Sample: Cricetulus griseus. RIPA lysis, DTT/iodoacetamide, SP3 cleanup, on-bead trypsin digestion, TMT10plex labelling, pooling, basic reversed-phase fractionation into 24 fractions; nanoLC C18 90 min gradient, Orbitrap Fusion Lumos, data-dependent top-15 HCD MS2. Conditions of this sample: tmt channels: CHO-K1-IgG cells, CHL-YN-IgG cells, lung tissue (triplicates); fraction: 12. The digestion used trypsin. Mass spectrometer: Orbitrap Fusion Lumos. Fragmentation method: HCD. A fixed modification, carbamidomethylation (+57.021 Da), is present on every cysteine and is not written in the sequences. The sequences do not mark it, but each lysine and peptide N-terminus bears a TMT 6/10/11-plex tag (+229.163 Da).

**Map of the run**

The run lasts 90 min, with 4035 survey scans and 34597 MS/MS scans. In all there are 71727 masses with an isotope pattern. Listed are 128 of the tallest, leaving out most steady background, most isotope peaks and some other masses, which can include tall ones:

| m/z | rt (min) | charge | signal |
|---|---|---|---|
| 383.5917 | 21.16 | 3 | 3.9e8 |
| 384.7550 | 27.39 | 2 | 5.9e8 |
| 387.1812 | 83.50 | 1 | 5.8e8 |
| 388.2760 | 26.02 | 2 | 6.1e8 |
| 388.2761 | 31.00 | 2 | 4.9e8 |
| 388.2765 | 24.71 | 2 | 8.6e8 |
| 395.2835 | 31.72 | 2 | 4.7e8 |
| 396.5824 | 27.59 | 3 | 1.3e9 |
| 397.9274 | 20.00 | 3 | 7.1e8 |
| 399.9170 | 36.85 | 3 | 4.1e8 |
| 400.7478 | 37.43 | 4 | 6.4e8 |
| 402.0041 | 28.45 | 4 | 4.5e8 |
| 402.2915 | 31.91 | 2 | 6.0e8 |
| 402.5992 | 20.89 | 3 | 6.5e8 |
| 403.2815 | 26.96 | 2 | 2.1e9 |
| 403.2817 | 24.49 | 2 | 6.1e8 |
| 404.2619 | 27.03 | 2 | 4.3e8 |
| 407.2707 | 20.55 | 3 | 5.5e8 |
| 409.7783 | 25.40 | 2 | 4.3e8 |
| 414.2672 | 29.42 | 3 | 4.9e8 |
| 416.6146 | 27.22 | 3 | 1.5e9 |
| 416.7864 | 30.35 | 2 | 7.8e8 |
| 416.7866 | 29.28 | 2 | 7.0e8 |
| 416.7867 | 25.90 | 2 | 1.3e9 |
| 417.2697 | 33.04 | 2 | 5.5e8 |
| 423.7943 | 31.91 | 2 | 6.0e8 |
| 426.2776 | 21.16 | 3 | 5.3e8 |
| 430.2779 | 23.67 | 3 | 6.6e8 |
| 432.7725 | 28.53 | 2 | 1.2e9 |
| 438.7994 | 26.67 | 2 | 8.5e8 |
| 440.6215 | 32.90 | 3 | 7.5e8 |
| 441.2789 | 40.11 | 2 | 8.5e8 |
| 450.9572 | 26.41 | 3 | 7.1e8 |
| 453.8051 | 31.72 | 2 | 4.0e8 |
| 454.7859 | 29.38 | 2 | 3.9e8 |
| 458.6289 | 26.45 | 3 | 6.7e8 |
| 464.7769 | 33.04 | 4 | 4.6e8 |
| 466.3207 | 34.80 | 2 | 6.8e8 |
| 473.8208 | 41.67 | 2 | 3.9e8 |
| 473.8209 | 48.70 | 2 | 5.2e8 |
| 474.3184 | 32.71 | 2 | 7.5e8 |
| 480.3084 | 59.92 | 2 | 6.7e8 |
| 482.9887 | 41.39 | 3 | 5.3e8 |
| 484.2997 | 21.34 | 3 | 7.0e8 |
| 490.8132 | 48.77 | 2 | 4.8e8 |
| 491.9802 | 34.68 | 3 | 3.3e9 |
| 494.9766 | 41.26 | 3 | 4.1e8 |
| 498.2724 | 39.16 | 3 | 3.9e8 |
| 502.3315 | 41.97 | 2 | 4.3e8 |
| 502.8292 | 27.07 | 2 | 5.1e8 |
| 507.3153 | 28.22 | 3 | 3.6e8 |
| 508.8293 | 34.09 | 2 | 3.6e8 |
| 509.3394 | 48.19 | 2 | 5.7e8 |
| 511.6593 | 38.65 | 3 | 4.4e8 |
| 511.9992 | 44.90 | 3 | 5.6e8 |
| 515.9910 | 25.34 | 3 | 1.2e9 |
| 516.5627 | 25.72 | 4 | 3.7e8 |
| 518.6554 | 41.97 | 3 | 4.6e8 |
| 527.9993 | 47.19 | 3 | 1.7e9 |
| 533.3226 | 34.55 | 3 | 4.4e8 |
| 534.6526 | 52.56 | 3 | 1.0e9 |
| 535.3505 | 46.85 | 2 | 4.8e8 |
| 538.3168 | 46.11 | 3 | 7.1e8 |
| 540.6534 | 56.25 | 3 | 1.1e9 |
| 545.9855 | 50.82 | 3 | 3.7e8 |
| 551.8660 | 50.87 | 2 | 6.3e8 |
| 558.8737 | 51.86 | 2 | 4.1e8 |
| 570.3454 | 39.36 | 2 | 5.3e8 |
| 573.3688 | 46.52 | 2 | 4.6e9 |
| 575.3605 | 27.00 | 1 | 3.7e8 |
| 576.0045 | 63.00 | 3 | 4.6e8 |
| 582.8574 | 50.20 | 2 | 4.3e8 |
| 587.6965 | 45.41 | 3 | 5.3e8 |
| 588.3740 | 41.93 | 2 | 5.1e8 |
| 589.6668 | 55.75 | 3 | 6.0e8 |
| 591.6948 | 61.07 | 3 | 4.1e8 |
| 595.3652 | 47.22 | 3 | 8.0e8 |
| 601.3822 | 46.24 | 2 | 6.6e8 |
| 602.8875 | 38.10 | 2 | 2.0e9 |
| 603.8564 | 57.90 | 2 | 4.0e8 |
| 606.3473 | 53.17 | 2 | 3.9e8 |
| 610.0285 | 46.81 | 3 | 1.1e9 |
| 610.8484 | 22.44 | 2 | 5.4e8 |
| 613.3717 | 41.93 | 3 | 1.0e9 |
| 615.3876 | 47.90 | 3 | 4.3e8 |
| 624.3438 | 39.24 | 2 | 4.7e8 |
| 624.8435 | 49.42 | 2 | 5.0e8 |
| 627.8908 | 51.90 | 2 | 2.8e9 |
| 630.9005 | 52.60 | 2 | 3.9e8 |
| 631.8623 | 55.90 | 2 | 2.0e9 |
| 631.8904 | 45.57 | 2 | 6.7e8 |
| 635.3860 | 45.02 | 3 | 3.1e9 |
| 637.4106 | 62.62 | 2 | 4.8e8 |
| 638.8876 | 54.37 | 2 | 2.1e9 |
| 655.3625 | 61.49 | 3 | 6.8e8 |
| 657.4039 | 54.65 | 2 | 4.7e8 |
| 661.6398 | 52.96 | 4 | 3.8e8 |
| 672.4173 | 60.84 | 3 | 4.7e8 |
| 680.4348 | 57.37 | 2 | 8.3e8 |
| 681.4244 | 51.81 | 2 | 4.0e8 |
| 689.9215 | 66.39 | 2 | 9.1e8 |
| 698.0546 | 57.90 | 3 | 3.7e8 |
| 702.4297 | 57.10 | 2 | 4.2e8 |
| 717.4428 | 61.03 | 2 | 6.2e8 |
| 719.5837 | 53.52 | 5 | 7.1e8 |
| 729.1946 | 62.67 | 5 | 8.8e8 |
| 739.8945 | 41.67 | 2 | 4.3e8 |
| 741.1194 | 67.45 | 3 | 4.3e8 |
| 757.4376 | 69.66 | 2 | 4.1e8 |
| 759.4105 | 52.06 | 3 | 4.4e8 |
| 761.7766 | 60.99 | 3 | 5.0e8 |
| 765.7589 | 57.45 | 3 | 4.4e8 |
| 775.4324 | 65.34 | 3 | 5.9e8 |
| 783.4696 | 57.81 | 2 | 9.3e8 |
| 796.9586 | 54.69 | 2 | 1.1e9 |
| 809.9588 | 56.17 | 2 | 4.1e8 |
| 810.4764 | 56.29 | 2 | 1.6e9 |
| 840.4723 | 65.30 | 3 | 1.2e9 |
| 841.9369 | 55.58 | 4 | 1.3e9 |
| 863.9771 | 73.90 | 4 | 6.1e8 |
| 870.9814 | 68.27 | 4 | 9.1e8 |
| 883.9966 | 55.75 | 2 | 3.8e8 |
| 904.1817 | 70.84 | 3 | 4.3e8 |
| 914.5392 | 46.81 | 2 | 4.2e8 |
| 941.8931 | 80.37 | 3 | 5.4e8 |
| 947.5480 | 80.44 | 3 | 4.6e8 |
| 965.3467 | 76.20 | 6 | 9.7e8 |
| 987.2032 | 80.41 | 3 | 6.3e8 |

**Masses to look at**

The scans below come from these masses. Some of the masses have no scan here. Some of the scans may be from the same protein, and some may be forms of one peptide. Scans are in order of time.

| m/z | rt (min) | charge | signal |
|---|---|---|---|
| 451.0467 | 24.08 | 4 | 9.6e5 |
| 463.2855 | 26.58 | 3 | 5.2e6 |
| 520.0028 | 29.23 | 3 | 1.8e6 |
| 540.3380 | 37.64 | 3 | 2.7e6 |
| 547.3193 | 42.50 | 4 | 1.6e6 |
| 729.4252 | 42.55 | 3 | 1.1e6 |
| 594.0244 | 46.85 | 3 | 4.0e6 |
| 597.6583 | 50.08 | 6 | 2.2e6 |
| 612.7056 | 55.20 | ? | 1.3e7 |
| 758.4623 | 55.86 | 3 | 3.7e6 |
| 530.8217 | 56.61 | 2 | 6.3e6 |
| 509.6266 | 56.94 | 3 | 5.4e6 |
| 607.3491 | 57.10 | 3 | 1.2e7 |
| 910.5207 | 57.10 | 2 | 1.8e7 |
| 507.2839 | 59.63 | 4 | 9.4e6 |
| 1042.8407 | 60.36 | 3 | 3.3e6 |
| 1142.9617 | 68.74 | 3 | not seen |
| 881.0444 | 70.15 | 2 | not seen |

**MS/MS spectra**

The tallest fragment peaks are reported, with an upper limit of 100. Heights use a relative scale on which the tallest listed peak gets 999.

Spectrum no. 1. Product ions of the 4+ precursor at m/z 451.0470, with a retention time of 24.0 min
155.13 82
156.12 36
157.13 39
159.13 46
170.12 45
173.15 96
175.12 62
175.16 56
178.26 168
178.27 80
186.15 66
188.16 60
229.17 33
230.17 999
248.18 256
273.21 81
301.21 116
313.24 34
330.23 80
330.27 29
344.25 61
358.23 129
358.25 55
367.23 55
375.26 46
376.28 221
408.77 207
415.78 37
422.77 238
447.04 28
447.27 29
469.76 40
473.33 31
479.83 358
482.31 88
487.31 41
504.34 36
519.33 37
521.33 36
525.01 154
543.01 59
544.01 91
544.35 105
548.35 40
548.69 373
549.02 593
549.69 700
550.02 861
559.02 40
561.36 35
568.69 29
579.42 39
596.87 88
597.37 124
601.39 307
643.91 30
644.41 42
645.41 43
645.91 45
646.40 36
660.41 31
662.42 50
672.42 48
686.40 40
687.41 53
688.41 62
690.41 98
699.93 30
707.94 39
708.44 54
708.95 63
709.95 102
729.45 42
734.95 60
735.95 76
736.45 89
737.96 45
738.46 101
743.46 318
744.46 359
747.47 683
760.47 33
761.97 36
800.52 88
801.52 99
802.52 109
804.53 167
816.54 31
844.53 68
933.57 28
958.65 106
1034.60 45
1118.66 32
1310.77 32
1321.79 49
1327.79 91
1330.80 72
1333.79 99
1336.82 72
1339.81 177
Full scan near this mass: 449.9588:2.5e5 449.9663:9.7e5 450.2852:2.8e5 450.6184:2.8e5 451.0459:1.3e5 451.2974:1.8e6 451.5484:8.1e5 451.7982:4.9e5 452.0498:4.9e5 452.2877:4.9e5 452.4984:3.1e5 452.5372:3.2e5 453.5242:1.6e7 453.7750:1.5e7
Ion assignments: none
Interpretation: no confident match

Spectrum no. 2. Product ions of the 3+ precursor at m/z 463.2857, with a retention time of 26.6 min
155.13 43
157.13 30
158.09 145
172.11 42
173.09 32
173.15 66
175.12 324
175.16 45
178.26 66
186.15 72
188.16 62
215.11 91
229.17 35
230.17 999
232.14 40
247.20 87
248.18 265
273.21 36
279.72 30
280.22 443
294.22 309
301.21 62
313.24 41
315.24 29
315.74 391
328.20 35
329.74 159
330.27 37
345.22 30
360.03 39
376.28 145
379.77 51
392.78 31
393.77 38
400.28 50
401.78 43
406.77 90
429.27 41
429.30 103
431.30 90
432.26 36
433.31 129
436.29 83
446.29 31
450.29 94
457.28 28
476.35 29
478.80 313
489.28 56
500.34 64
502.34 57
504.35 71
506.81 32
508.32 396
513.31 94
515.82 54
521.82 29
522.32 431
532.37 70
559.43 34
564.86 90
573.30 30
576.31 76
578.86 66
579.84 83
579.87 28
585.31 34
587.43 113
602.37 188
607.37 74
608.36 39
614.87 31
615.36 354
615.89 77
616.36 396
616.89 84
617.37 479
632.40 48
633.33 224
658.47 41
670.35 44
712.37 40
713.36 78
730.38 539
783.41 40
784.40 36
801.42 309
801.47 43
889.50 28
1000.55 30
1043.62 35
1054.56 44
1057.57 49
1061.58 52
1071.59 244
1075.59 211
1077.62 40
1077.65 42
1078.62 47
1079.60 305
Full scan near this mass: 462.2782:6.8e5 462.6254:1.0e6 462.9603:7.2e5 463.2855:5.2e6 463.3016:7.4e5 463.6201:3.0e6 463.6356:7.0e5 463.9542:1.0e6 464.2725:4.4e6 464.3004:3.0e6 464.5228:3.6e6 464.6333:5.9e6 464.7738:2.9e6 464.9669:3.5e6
Ion assignments: y1-17 158.09; y1 175.12; y2-17 215.11; intact tag 230.17; y2 232.14; b1^2 294.22; y3-17 328.20; b2^2 329.74; y3 345.22; b4^2 406.77; y4 432.26; b5^2 450.29; parent-18^3 457.28; b6^2 478.80; y5 489.28; b7-18^2 513.31; b7^2 522.32; a1 559.43; y6 576.31; b8^2 578.86; b1 587.43; b9^2 607.37; y7 633.33; b2 658.47; y8-18 712.37; y8-17 713.36; y8 730.38; y9-18 783.41; y9-17 784.40; y9 801.42; b7 1043.62
Interpretation: KAPGSGSLGR
Probability: 99%
Also possible: none

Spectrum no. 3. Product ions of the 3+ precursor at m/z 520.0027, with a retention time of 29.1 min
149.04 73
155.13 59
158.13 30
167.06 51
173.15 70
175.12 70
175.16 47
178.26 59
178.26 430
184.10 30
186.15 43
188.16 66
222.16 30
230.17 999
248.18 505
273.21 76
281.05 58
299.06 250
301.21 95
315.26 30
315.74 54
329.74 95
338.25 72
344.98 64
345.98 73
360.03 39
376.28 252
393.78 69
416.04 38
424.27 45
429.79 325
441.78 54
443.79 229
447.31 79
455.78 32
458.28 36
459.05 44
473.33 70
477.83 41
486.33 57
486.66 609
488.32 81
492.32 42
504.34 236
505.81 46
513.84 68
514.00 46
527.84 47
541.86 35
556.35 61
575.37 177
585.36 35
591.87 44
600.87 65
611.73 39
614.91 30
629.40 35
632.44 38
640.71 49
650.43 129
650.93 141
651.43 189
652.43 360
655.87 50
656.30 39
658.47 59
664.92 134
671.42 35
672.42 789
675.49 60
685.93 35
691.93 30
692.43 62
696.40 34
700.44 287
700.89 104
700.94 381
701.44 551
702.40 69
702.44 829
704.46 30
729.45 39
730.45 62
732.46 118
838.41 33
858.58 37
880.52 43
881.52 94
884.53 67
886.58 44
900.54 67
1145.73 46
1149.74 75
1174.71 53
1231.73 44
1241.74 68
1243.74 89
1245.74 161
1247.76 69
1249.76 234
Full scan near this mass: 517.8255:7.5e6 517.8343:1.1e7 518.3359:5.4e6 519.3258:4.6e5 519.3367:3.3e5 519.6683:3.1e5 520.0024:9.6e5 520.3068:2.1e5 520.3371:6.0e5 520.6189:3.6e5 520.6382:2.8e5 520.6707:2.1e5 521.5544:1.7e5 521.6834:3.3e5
Ion assignments: intact tag 230.17; a1 273.21; b1 301.21; b2^2 329.74; y1 376.28; b4^2 443.79; y2 473.33; parent-18^3 514.00; b7^2 591.87; y7^2 629.40; b2 658.47; y4 672.42; a4 858.58; b4 886.58; y6 900.54
Interpretation: AKLDQAPK
Probability: 90%
Also possible: none

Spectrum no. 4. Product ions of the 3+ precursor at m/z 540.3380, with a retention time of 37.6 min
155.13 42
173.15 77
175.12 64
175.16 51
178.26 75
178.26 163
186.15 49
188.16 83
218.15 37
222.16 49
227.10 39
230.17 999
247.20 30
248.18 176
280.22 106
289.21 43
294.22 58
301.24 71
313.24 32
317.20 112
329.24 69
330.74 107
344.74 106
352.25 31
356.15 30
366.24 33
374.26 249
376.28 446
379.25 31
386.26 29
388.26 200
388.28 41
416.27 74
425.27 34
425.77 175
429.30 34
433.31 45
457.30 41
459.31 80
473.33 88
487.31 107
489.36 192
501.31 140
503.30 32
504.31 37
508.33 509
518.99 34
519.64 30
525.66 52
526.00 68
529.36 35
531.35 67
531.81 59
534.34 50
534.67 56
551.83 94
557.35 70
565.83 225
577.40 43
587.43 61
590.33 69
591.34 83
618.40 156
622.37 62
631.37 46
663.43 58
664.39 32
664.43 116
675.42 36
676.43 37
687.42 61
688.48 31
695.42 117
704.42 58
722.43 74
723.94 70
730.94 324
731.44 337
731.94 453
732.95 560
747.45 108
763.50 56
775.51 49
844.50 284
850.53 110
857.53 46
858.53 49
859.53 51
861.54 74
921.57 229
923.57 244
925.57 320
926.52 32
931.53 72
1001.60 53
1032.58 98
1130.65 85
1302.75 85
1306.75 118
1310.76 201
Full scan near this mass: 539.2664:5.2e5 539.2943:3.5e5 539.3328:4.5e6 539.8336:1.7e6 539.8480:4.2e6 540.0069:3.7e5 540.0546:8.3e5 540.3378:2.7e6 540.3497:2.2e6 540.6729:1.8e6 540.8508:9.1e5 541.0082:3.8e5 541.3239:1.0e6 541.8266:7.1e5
Ion assignments: intact tag 230.17; b1^2 294.22; b2^2 344.74; internal-PEE 356.15; y1 376.28; b3-18^2 379.25; b3^2 388.26; y2 489.36; b5^2 501.31; parent-18^3 534.34; parent-18^3+i 534.67; b6^2 565.83; b1 587.43; y3 618.40; b7^2 622.37; b2 688.48; y4 747.45; b3 775.51; y5 844.50; y6 931.53; b5 1001.60; y7 1032.58; b6 1130.65
Interpretation: KTSPEELK
Probability: 99%
Also possible: none

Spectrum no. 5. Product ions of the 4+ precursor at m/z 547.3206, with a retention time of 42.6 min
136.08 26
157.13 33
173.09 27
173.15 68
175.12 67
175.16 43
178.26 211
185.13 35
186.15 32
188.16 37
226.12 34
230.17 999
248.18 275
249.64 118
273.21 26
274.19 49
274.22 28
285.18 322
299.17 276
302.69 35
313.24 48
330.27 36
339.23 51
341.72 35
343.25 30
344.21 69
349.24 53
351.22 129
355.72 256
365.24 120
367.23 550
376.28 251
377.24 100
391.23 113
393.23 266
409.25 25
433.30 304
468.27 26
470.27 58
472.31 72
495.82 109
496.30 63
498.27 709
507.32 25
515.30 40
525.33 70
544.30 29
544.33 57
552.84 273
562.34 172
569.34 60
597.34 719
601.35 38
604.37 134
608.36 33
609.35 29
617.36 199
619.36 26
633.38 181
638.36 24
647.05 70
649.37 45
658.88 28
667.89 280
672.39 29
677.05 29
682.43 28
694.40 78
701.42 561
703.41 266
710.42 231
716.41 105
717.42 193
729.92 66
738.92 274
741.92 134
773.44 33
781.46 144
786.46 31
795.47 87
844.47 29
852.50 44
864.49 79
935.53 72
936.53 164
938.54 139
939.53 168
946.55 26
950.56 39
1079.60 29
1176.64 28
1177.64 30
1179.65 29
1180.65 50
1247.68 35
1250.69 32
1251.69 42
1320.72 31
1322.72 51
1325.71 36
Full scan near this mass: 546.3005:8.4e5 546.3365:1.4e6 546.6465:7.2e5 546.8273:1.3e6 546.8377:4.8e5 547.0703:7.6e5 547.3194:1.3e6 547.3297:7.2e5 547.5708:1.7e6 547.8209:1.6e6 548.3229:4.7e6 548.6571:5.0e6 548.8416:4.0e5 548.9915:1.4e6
Ion assignments: internal-LA-28 157.13; internal-AT 173.09; internal-LA 185.13; intact tag 230.17; b2^2 249.64; b3^2 299.17; a1 339.23; b4^2 355.72; b1 367.23; y1 376.28; b5^2 391.23; y2 433.30; b7-18^2 468.27; a2 470.27; internal-NK 472.31; y5^2 495.82; b2 498.27; y3-18 544.33; y6^2 552.84; y3 562.34; a3 569.34; b3 597.34; internal-ENK 601.35; y7-18^2 608.36; y7^2 617.36; y4 633.38; y8-18^2 658.88; y8^2 667.89; internal-ENKA 672.39; a4 682.43; y9-18^2 694.40; y9^2 703.41; b4 710.42; y10-18^2 729.92; y10^2 738.92; b5 781.46; y11-18^2 786.46; y11^2 795.47; b6 852.50; b7-18 935.53
Interpretation: HMVLAATENKAEGK
Probability: 99%
Also possible: none

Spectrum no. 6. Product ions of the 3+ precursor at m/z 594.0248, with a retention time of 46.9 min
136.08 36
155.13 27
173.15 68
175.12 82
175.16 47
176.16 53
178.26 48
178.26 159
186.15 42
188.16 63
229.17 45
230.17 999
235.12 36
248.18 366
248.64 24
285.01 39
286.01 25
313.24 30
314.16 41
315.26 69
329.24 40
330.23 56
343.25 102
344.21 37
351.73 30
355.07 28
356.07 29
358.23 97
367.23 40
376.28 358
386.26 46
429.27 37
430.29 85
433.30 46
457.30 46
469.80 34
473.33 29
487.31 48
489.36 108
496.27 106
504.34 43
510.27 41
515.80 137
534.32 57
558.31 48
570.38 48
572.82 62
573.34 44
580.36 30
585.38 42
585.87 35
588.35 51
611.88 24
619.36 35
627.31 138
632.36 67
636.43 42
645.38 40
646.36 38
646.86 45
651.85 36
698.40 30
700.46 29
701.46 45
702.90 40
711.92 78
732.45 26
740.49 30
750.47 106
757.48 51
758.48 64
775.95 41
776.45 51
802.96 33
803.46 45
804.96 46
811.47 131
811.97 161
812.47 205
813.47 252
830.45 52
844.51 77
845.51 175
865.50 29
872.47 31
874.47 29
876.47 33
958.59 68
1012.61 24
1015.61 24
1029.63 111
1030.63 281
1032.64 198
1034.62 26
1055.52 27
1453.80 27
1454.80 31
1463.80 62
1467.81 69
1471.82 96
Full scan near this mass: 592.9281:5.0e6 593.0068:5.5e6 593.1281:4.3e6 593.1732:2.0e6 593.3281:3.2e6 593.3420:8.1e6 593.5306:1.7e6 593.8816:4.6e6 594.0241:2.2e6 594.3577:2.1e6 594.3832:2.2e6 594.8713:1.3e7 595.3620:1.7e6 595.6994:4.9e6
Ion assignments: intact tag 230.17; a1 330.23; b1 358.23; y4-17^2 367.23; y1 376.28; b2 429.27; y2 489.36; b5^2 515.80; b3 558.31; b6^2 572.82; parent-17^3 588.35; y6^2 611.88; y3 636.43; b7^2 646.36; b7^2+i 646.86; b8^2 702.90; y8^2 711.92; y4 750.47; y5 865.50
Interpretation: QAEKDNFLK
Probability: 99%
Also possible: none

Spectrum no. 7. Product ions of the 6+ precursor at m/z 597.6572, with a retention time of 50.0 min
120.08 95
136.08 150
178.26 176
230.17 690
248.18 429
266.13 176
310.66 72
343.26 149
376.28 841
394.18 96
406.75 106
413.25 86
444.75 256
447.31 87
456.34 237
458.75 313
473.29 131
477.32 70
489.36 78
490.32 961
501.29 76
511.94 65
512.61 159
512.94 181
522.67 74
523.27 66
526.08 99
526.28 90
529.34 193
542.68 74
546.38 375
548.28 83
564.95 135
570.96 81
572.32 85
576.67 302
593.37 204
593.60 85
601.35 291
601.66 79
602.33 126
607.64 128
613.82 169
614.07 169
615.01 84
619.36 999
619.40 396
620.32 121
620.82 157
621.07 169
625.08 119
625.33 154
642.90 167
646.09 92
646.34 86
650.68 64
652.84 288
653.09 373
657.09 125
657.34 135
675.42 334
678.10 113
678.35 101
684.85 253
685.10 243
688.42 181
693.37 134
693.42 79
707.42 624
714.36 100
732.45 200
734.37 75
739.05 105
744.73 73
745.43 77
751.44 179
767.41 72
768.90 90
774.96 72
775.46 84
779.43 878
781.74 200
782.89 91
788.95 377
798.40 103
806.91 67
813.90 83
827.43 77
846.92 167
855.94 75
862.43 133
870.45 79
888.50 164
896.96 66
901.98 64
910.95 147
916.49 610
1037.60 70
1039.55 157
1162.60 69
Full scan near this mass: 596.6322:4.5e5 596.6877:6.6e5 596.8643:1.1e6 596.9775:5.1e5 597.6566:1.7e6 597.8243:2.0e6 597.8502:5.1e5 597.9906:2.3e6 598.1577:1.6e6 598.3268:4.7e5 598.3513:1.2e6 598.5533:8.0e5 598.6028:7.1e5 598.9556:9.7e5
Ion assignments: Imm-F 120.08; Imm-Y 136.08; intact tag 230.17; b1 343.26; y1 376.28; internal-QHQ 394.18; b2 456.34; b5^2 458.75; y2-17 473.29; y2 490.32; b11^3 512.61; b11^3+i 512.94; internal-PPGRD 523.27; y3-18 601.35; b14^3 601.66; y3-17 602.33; y3 619.36; b3 619.40; internal-PPPGRD 620.32; b15^3 650.68; b16^3 693.37; y4 732.45; b17^3 739.05; a4 751.44; b4 779.43; b18^3 781.74; b19^3 827.43; a5 888.50; b14^2 901.98; b5 916.49; b16^2 1039.55
Interpretation: LLYCHPPPGRDPVAFQHQHQQLLENK
Probability: 99%
Also possible: none

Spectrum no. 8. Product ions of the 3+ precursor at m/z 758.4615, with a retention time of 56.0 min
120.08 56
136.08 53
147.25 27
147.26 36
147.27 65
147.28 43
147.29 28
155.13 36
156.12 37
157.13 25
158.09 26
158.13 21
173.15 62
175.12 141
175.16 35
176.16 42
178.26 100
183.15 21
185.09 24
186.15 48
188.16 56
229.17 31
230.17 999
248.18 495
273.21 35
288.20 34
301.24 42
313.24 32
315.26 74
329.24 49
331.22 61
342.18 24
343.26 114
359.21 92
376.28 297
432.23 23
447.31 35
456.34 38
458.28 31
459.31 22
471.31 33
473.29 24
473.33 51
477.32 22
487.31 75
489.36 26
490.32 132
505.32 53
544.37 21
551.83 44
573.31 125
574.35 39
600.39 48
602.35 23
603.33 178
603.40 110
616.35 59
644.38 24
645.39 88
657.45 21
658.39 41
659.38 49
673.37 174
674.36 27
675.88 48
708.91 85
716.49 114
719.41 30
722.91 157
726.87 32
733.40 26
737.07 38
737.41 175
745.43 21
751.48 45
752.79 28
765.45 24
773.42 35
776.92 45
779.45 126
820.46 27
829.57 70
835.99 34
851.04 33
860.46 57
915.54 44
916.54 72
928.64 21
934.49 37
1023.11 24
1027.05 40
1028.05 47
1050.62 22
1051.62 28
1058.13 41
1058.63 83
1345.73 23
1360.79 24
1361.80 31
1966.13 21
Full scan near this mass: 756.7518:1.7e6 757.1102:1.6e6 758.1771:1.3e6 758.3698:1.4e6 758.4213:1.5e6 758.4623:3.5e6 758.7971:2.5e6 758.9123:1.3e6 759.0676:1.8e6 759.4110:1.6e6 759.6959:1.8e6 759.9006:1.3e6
Ion assignments: intact tag 230.17; a1 331.22; b1 359.21; y1 376.28; b2 458.28; y2-17 473.29; y2 490.32; b6^2 551.83; b3 573.31; y3 603.40; b7^2 616.35; b8^2 673.37; b4 674.36; y4 716.49; b9^2 722.91; parent-17^3 752.79; b10^2 779.45; y5 829.57; b11^2 835.99; y11^2 851.04; y6 928.64; b8 1345.73
Interpretation: EVDTAKENVILINK
Probability: 99%
Also possible: none

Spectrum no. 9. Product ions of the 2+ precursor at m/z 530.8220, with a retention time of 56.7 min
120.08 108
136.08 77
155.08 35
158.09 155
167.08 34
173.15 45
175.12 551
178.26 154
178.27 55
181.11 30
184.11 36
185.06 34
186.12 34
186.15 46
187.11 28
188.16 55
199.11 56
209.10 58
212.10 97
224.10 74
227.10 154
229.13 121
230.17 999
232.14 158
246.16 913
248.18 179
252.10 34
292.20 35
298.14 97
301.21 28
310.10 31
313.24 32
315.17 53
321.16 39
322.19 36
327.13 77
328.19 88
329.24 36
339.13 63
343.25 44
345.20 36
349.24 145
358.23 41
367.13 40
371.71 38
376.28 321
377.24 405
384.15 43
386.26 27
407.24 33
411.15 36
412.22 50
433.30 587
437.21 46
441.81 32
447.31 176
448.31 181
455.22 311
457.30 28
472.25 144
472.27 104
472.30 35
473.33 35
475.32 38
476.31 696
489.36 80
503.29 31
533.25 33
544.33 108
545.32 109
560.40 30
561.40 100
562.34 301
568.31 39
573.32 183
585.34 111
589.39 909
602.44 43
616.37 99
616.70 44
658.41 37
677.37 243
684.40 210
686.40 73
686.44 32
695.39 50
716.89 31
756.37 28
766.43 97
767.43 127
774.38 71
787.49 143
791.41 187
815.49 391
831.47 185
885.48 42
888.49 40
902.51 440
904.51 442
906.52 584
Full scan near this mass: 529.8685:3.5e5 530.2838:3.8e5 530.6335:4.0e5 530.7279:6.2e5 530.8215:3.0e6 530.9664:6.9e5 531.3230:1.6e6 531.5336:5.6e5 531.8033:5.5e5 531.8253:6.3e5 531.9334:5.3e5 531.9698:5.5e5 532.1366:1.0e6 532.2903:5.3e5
Ion assignments: Imm-F 120.08; y1-17 158.09; y1 175.12; y2-17 229.13; intact tag 230.17; y2 246.16; internal-PEA 298.14; a1 349.24; b1 377.24; a2 448.31; y4-17 455.22; y4 472.25; b2 476.31; a3 561.40; y5-17 568.31; y5 585.34; b3 589.39; y6 684.40; b4 686.44; a5 787.49; b5 815.49
Interpretation: FVLPEAR
Probability: 99%
Also possible: none

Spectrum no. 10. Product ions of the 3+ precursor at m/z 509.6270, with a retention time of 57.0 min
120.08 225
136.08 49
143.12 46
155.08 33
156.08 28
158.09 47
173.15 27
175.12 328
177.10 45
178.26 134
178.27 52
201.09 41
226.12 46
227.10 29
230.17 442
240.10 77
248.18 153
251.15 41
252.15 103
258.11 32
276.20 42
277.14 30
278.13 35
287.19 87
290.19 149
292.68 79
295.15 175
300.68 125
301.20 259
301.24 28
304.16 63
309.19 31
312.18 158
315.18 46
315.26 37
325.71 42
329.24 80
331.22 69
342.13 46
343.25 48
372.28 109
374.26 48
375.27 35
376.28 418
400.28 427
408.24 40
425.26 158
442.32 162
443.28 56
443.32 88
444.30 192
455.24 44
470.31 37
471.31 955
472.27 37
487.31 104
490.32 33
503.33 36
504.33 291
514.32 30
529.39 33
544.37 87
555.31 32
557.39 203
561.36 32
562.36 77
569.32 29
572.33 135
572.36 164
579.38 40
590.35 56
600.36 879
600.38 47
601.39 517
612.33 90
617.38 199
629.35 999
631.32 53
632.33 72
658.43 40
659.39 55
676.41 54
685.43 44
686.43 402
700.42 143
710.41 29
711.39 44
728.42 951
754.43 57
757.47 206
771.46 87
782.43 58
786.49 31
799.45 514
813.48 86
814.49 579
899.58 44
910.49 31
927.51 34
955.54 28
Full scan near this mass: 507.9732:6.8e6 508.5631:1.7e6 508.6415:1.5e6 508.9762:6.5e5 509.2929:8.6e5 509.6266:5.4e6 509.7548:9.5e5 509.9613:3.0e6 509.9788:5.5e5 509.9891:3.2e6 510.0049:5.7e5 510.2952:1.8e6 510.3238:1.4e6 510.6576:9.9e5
Ion assignments: Imm-F 120.08; y1-17 158.09; y1 175.12; internal-AE 201.09; intact tag 230.17; internal-EQ-18 240.10; internal-IH 251.15; internal-EQ 258.11; b1 287.19; y2-17 295.15; y2 312.18; y5^2 315.18; a2 372.28; b2 400.28; y3-17 408.24; y3 425.26; a3 443.32; internal-GFIH 455.24; b3 471.31; y4-17 555.31; y4 572.33; a4 572.36; b4 600.36; y5-17 612.33; y5 629.35; a5 700.42; b5-18 710.41; b5-17 711.39; b5 728.42; a6 771.46; b6-17 782.43; b6 799.45; y8-17 910.49; y8 927.51; b8 955.54
Interpretation: GLAEQAVGFIHR
Probability: 99%
Also possible: none
Probable co-eluting peptide: TLIEAGLPQK (3+), giving y1 376.28; b2 444.30; y2 504.33; b3 557.39; y3 601.39; b4 686.43; b5 757.47; b6 814.49

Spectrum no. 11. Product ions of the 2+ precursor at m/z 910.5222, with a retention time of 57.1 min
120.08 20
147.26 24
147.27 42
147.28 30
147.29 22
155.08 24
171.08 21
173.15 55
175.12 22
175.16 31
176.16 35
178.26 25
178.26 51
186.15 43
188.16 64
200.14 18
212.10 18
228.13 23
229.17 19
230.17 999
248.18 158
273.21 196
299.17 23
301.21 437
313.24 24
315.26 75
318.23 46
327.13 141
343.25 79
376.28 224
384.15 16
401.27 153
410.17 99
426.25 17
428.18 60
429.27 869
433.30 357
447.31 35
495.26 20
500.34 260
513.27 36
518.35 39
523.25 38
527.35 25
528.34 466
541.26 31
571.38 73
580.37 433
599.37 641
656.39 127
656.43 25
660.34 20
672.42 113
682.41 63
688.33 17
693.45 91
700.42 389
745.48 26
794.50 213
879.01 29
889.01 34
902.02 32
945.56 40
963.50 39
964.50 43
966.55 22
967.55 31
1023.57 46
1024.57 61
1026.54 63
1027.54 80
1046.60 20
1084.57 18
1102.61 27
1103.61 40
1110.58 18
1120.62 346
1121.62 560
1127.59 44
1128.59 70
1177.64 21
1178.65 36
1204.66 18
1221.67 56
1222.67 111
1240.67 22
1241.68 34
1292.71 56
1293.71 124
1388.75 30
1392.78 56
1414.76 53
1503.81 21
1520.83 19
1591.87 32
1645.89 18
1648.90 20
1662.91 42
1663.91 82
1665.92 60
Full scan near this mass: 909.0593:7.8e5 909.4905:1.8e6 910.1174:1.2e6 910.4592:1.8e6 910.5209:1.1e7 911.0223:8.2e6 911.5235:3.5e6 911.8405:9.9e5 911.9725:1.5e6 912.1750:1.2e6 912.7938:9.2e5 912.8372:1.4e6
Ion assignments: Imm-F 120.08; internal-PG 155.08; internal-QV-28 200.14; internal-PGG 212.10; internal-QV 228.13; intact tag 230.17; a1 273.21; internal-QVA 299.17; b1 301.21; internal-PGGD 327.13; y1 376.28; a2 401.27; internal-PGGDT 428.18; b2 429.27; y2 433.30; a3 500.34; b3 528.34; internal-PGGDTI 541.26; a4 571.38; y3 580.37; b4 599.37; a5 672.42; b5-18 682.41; y4 693.45; b5 700.42; y5 794.50; y7 966.55; y8 1023.57; b9 1026.54; b9+i 1027.54; y9-18 1102.61; y9 1120.62; b10 1127.59; y10 1221.67; b11-18 1222.67; b11 1240.67; y11 1292.71
Interpretation: AQVATPGGDTIFGK
Probability: 99%
Also possible: none

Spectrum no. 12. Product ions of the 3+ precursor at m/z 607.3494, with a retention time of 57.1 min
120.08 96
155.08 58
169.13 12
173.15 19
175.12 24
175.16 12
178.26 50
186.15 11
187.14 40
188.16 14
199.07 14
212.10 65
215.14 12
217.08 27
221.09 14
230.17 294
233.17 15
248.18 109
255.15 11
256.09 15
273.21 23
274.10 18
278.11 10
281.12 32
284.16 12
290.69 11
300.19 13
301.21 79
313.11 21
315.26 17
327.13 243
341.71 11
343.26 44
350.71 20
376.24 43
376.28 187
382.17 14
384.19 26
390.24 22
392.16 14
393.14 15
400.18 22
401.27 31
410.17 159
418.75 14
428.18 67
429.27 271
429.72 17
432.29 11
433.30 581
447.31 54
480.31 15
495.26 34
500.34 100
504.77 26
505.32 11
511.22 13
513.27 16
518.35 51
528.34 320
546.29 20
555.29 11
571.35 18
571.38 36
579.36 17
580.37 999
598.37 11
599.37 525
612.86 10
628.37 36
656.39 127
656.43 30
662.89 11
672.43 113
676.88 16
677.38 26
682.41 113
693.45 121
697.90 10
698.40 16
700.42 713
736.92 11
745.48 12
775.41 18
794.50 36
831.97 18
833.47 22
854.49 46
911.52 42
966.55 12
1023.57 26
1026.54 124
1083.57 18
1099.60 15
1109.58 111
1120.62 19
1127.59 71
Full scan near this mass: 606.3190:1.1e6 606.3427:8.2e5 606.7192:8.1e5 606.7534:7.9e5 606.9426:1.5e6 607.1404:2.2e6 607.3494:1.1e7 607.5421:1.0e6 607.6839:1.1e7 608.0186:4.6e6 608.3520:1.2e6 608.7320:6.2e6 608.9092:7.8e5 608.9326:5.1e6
The same neutral mass as scan 11, at another charge and at about the same time. Recurring here: that scan's y1, y2, y3, y4, y5, y7, y8 and y9.
Ion assignments: Imm-F 120.08; internal-PG 155.08; internal-TI-28 187.14; internal-DT-18 199.07; internal-PGG 212.10; internal-TI 215.14; internal-DT 217.08; intact tag 230.17; internal-GDT-18 256.09; a1 273.21; internal-GDT 274.10; y3^2 290.69; b1 301.21; internal-PGGD 327.13; y1 376.28; a2 401.27; internal-PGGDT 428.18; b2 429.27; y2 433.30; a3 500.34; b3 528.34; a4 571.38; y3 580.37; b4 599.37; a5 672.43; b5-18 682.41; y4 693.45; b5 700.42; y5 794.50; b7 854.49; b8 911.52; y7 966.55; y8 1023.57; b9 1026.54; a10 1099.60; b10-18 1109.58; y9 1120.62; b10 1127.59
Interpretation: AQVATPGGDTIFGK
Probability: 99%
Also possible: none

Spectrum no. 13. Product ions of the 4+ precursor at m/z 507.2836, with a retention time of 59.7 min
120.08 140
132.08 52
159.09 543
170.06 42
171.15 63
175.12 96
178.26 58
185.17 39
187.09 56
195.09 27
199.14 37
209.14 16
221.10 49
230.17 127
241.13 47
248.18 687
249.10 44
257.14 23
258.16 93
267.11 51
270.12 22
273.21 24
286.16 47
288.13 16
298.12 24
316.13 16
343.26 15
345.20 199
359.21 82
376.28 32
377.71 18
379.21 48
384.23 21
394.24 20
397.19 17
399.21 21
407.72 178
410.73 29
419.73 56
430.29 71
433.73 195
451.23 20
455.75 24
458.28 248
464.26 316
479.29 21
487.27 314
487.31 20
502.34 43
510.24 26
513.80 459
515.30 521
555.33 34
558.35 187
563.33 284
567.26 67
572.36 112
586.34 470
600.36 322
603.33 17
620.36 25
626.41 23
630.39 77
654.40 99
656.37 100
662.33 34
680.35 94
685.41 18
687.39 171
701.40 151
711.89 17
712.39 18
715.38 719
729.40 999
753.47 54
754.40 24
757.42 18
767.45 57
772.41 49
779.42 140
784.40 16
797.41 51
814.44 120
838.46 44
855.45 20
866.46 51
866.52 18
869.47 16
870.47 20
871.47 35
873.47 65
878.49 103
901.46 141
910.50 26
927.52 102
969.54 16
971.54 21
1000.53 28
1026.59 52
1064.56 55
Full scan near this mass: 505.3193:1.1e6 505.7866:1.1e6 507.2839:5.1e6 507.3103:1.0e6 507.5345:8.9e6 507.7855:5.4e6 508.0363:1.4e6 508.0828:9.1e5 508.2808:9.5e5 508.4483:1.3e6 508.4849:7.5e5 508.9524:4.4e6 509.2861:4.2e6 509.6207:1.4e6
Ion assignments: y1 175.12; intact tag 230.17; b1 359.21; b5^2 433.73; b2 487.27; a3 572.36; b3 600.36; a4 701.40; b4 729.40; a5 838.46; b5 866.46; b12^2 869.47
Interpretation: EQLEHRERSLQ(deam)TLR via the M+1 peak
Probability: 60%
Also possible: EQLEHRERSLQTLR via the M+2 peak, probability 30%

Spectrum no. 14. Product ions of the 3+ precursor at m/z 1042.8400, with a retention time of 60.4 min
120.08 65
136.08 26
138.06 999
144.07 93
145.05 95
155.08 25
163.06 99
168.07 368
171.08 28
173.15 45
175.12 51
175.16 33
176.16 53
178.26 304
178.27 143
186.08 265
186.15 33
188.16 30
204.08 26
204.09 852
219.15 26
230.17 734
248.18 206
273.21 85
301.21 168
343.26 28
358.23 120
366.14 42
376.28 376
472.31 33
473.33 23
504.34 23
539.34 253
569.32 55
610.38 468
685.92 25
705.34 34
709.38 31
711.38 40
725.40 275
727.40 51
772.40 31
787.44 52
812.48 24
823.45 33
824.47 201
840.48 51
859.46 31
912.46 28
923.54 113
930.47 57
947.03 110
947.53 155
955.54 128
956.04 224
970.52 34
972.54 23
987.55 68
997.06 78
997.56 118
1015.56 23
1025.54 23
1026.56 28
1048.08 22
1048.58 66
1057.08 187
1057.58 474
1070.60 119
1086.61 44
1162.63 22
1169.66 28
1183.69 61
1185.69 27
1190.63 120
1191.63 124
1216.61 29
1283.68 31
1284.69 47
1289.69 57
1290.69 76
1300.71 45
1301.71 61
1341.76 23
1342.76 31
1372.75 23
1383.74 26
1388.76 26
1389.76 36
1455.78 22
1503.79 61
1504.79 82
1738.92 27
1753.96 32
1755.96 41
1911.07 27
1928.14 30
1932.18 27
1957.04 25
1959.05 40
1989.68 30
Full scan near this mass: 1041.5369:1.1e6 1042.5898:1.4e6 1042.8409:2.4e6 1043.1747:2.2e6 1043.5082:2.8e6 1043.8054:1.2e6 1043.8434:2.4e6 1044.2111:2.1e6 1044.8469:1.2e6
Ion assignments: Imm-F 120.08; Imm-Y 136.08; ox HexNAc fragment 138.06; ox HexNAc fragment 144.07; internal-GP 155.08; ox HexNAc-2H2O 168.07; ox HexNAc-H2O 186.08; ox HexNAc 204.09; intact tag 230.17; a1 273.21; b1 301.21; b2 358.23; ox HexHexNAc 366.14; y1 376.28; y2 539.34; b4 569.32; y3 610.38; b6-18 709.38; y4 725.40; b6 727.40; a7 812.48; b7-17 823.45; y5 824.47; b7 840.48; y6 923.54; Y0^2 955.54; Y0^2+i 956.04; b8-17 970.52; b8 987.55; Y1^2 1057.08; y7 1070.60; b9 1086.61; y8 1183.69; b10 1185.69; b11-17 1283.68; b11-17+i 1284.69; b11 1300.71; b11+i 1301.71; y10 1341.76; y10+i 1342.76
Interpretation: AGPN(HexNAc2Hex5)GTLFVVDAYK
Probability: 90%
Also possible: none

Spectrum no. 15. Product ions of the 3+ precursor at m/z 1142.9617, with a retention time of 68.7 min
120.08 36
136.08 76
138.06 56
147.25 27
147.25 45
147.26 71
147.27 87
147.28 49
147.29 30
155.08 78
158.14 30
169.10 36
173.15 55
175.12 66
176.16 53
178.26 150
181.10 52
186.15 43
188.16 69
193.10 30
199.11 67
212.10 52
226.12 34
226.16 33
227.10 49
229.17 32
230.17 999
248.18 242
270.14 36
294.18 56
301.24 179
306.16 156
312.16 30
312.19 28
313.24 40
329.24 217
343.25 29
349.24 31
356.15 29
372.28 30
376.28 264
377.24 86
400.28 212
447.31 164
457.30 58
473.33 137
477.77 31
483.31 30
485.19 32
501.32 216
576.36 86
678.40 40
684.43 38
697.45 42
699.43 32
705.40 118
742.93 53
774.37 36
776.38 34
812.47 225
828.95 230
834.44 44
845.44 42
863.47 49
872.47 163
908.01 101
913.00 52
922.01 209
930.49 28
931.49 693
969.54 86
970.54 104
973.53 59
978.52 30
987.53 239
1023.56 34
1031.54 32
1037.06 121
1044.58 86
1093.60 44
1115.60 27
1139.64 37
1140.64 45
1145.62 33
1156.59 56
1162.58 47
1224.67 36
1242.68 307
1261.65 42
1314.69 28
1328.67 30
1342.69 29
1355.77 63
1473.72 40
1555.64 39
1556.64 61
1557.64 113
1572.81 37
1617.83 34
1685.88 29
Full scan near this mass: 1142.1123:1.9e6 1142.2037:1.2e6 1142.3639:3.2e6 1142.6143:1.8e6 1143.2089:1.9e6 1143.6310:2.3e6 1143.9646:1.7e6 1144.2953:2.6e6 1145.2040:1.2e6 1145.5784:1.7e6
Ion assignments: none
Interpretation: not identified

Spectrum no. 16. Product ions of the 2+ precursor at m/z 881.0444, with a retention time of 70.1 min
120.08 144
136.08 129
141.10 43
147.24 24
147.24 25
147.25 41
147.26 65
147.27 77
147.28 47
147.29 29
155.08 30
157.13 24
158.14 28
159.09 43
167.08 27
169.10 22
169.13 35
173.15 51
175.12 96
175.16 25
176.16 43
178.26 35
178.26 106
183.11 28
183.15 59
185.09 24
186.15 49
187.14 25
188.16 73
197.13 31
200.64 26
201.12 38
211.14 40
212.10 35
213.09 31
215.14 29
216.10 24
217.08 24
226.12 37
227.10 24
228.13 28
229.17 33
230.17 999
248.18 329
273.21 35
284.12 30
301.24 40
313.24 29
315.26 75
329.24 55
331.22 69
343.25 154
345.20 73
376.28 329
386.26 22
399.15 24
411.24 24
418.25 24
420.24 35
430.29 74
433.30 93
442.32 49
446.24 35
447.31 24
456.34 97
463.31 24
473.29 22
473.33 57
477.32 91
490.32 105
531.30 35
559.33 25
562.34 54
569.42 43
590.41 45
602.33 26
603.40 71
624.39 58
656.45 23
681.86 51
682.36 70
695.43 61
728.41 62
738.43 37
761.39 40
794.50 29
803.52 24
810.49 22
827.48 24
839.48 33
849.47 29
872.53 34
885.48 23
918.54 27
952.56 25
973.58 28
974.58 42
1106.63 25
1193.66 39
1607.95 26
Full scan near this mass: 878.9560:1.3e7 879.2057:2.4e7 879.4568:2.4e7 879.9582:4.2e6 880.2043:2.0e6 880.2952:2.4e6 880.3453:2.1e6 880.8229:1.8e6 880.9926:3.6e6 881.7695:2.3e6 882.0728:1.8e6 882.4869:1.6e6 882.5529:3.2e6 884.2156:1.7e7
Ion assignments: intact tag 230.17; a1 315.26; b1 343.25; y1 376.28; y2 433.30; b2 456.34; y3 562.34; b3 569.42; b4 656.45; b6 872.53; b7 973.58
Interpretation: LLLSSETLIEGK
Probability: 99%
Also possible: none

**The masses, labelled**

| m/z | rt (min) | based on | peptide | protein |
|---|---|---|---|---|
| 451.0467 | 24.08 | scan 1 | unlabelled | - |
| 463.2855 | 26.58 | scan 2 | KAPGSGSLGR | Lsg1 |
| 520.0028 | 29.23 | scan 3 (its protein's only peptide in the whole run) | AKLDQAPK | Bcl9l (rests on one peptide) |
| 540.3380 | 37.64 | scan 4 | KTSPEELK | Lsg1 |
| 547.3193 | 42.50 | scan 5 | HMVLAATENKAEGK | Rho GTPase-activating protein 4 (A0A061I0V3) |
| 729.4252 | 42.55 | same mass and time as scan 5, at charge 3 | HMVLAATENKAEGK | Rho GTPase-activating protein 4 (A0A061I0V3) |
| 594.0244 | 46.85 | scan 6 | QAEKDNFLK | Lsg1 |
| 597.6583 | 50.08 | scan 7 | LLYCHPPPGRDPVAFQHQHQQLLENK | Lsg1 |
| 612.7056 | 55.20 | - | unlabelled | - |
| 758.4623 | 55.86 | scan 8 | EVDTAKENVILINK | Lsg1 |
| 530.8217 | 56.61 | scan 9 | FVLPEAR | Lsg1 |
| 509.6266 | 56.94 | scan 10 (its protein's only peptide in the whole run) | GLAEQAVGFIHR | Steryl-sulfatase (A0A9J7K1Z7) (rests on one peptide) |
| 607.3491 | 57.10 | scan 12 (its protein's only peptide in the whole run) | AQVATPGGDTIFGK | Hint1 (rests on one peptide) |
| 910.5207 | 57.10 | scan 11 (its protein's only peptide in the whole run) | AQVATPGGDTIFGK | Hint1 (rests on one peptide) |
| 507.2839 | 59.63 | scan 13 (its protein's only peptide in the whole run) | EQLEHRERSLQ(deam)TLR via the M+1 peak (uncertain) | Bcl9l (rests on one peptide) |
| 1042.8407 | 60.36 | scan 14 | AGPN(HexNAc2Hex5)GTLFVVDAYK | Apmap |
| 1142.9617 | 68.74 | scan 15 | unlabelled | - |
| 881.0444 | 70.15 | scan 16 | LLLSSETLIEGK | Apmap |

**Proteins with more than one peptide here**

- Scans 2, 4, 6, 7, 8 and 9: 6 peptides of Large subunit GTPase 1 homolog (Lsg1, G3GSI7). These scans cover residues 5-14, 82-88, 122-138, 200-213 and 534-559 of its 648 residues.
- Scans 3 and 13: 2 peptides of B-cell CLL/lymphoma 9-like protein isoform X1 (Bcl9l, A0A9J7FXW9). These scans cover residues 272-279 and 399-412 of its 1497 residues.
- Scans 14 and 16: 2 peptides of Adipocyte plasma membrane-associated protein (Apmap, G3H6Z8). These scans cover residues 156-169 and 183-194 of its 415 residues.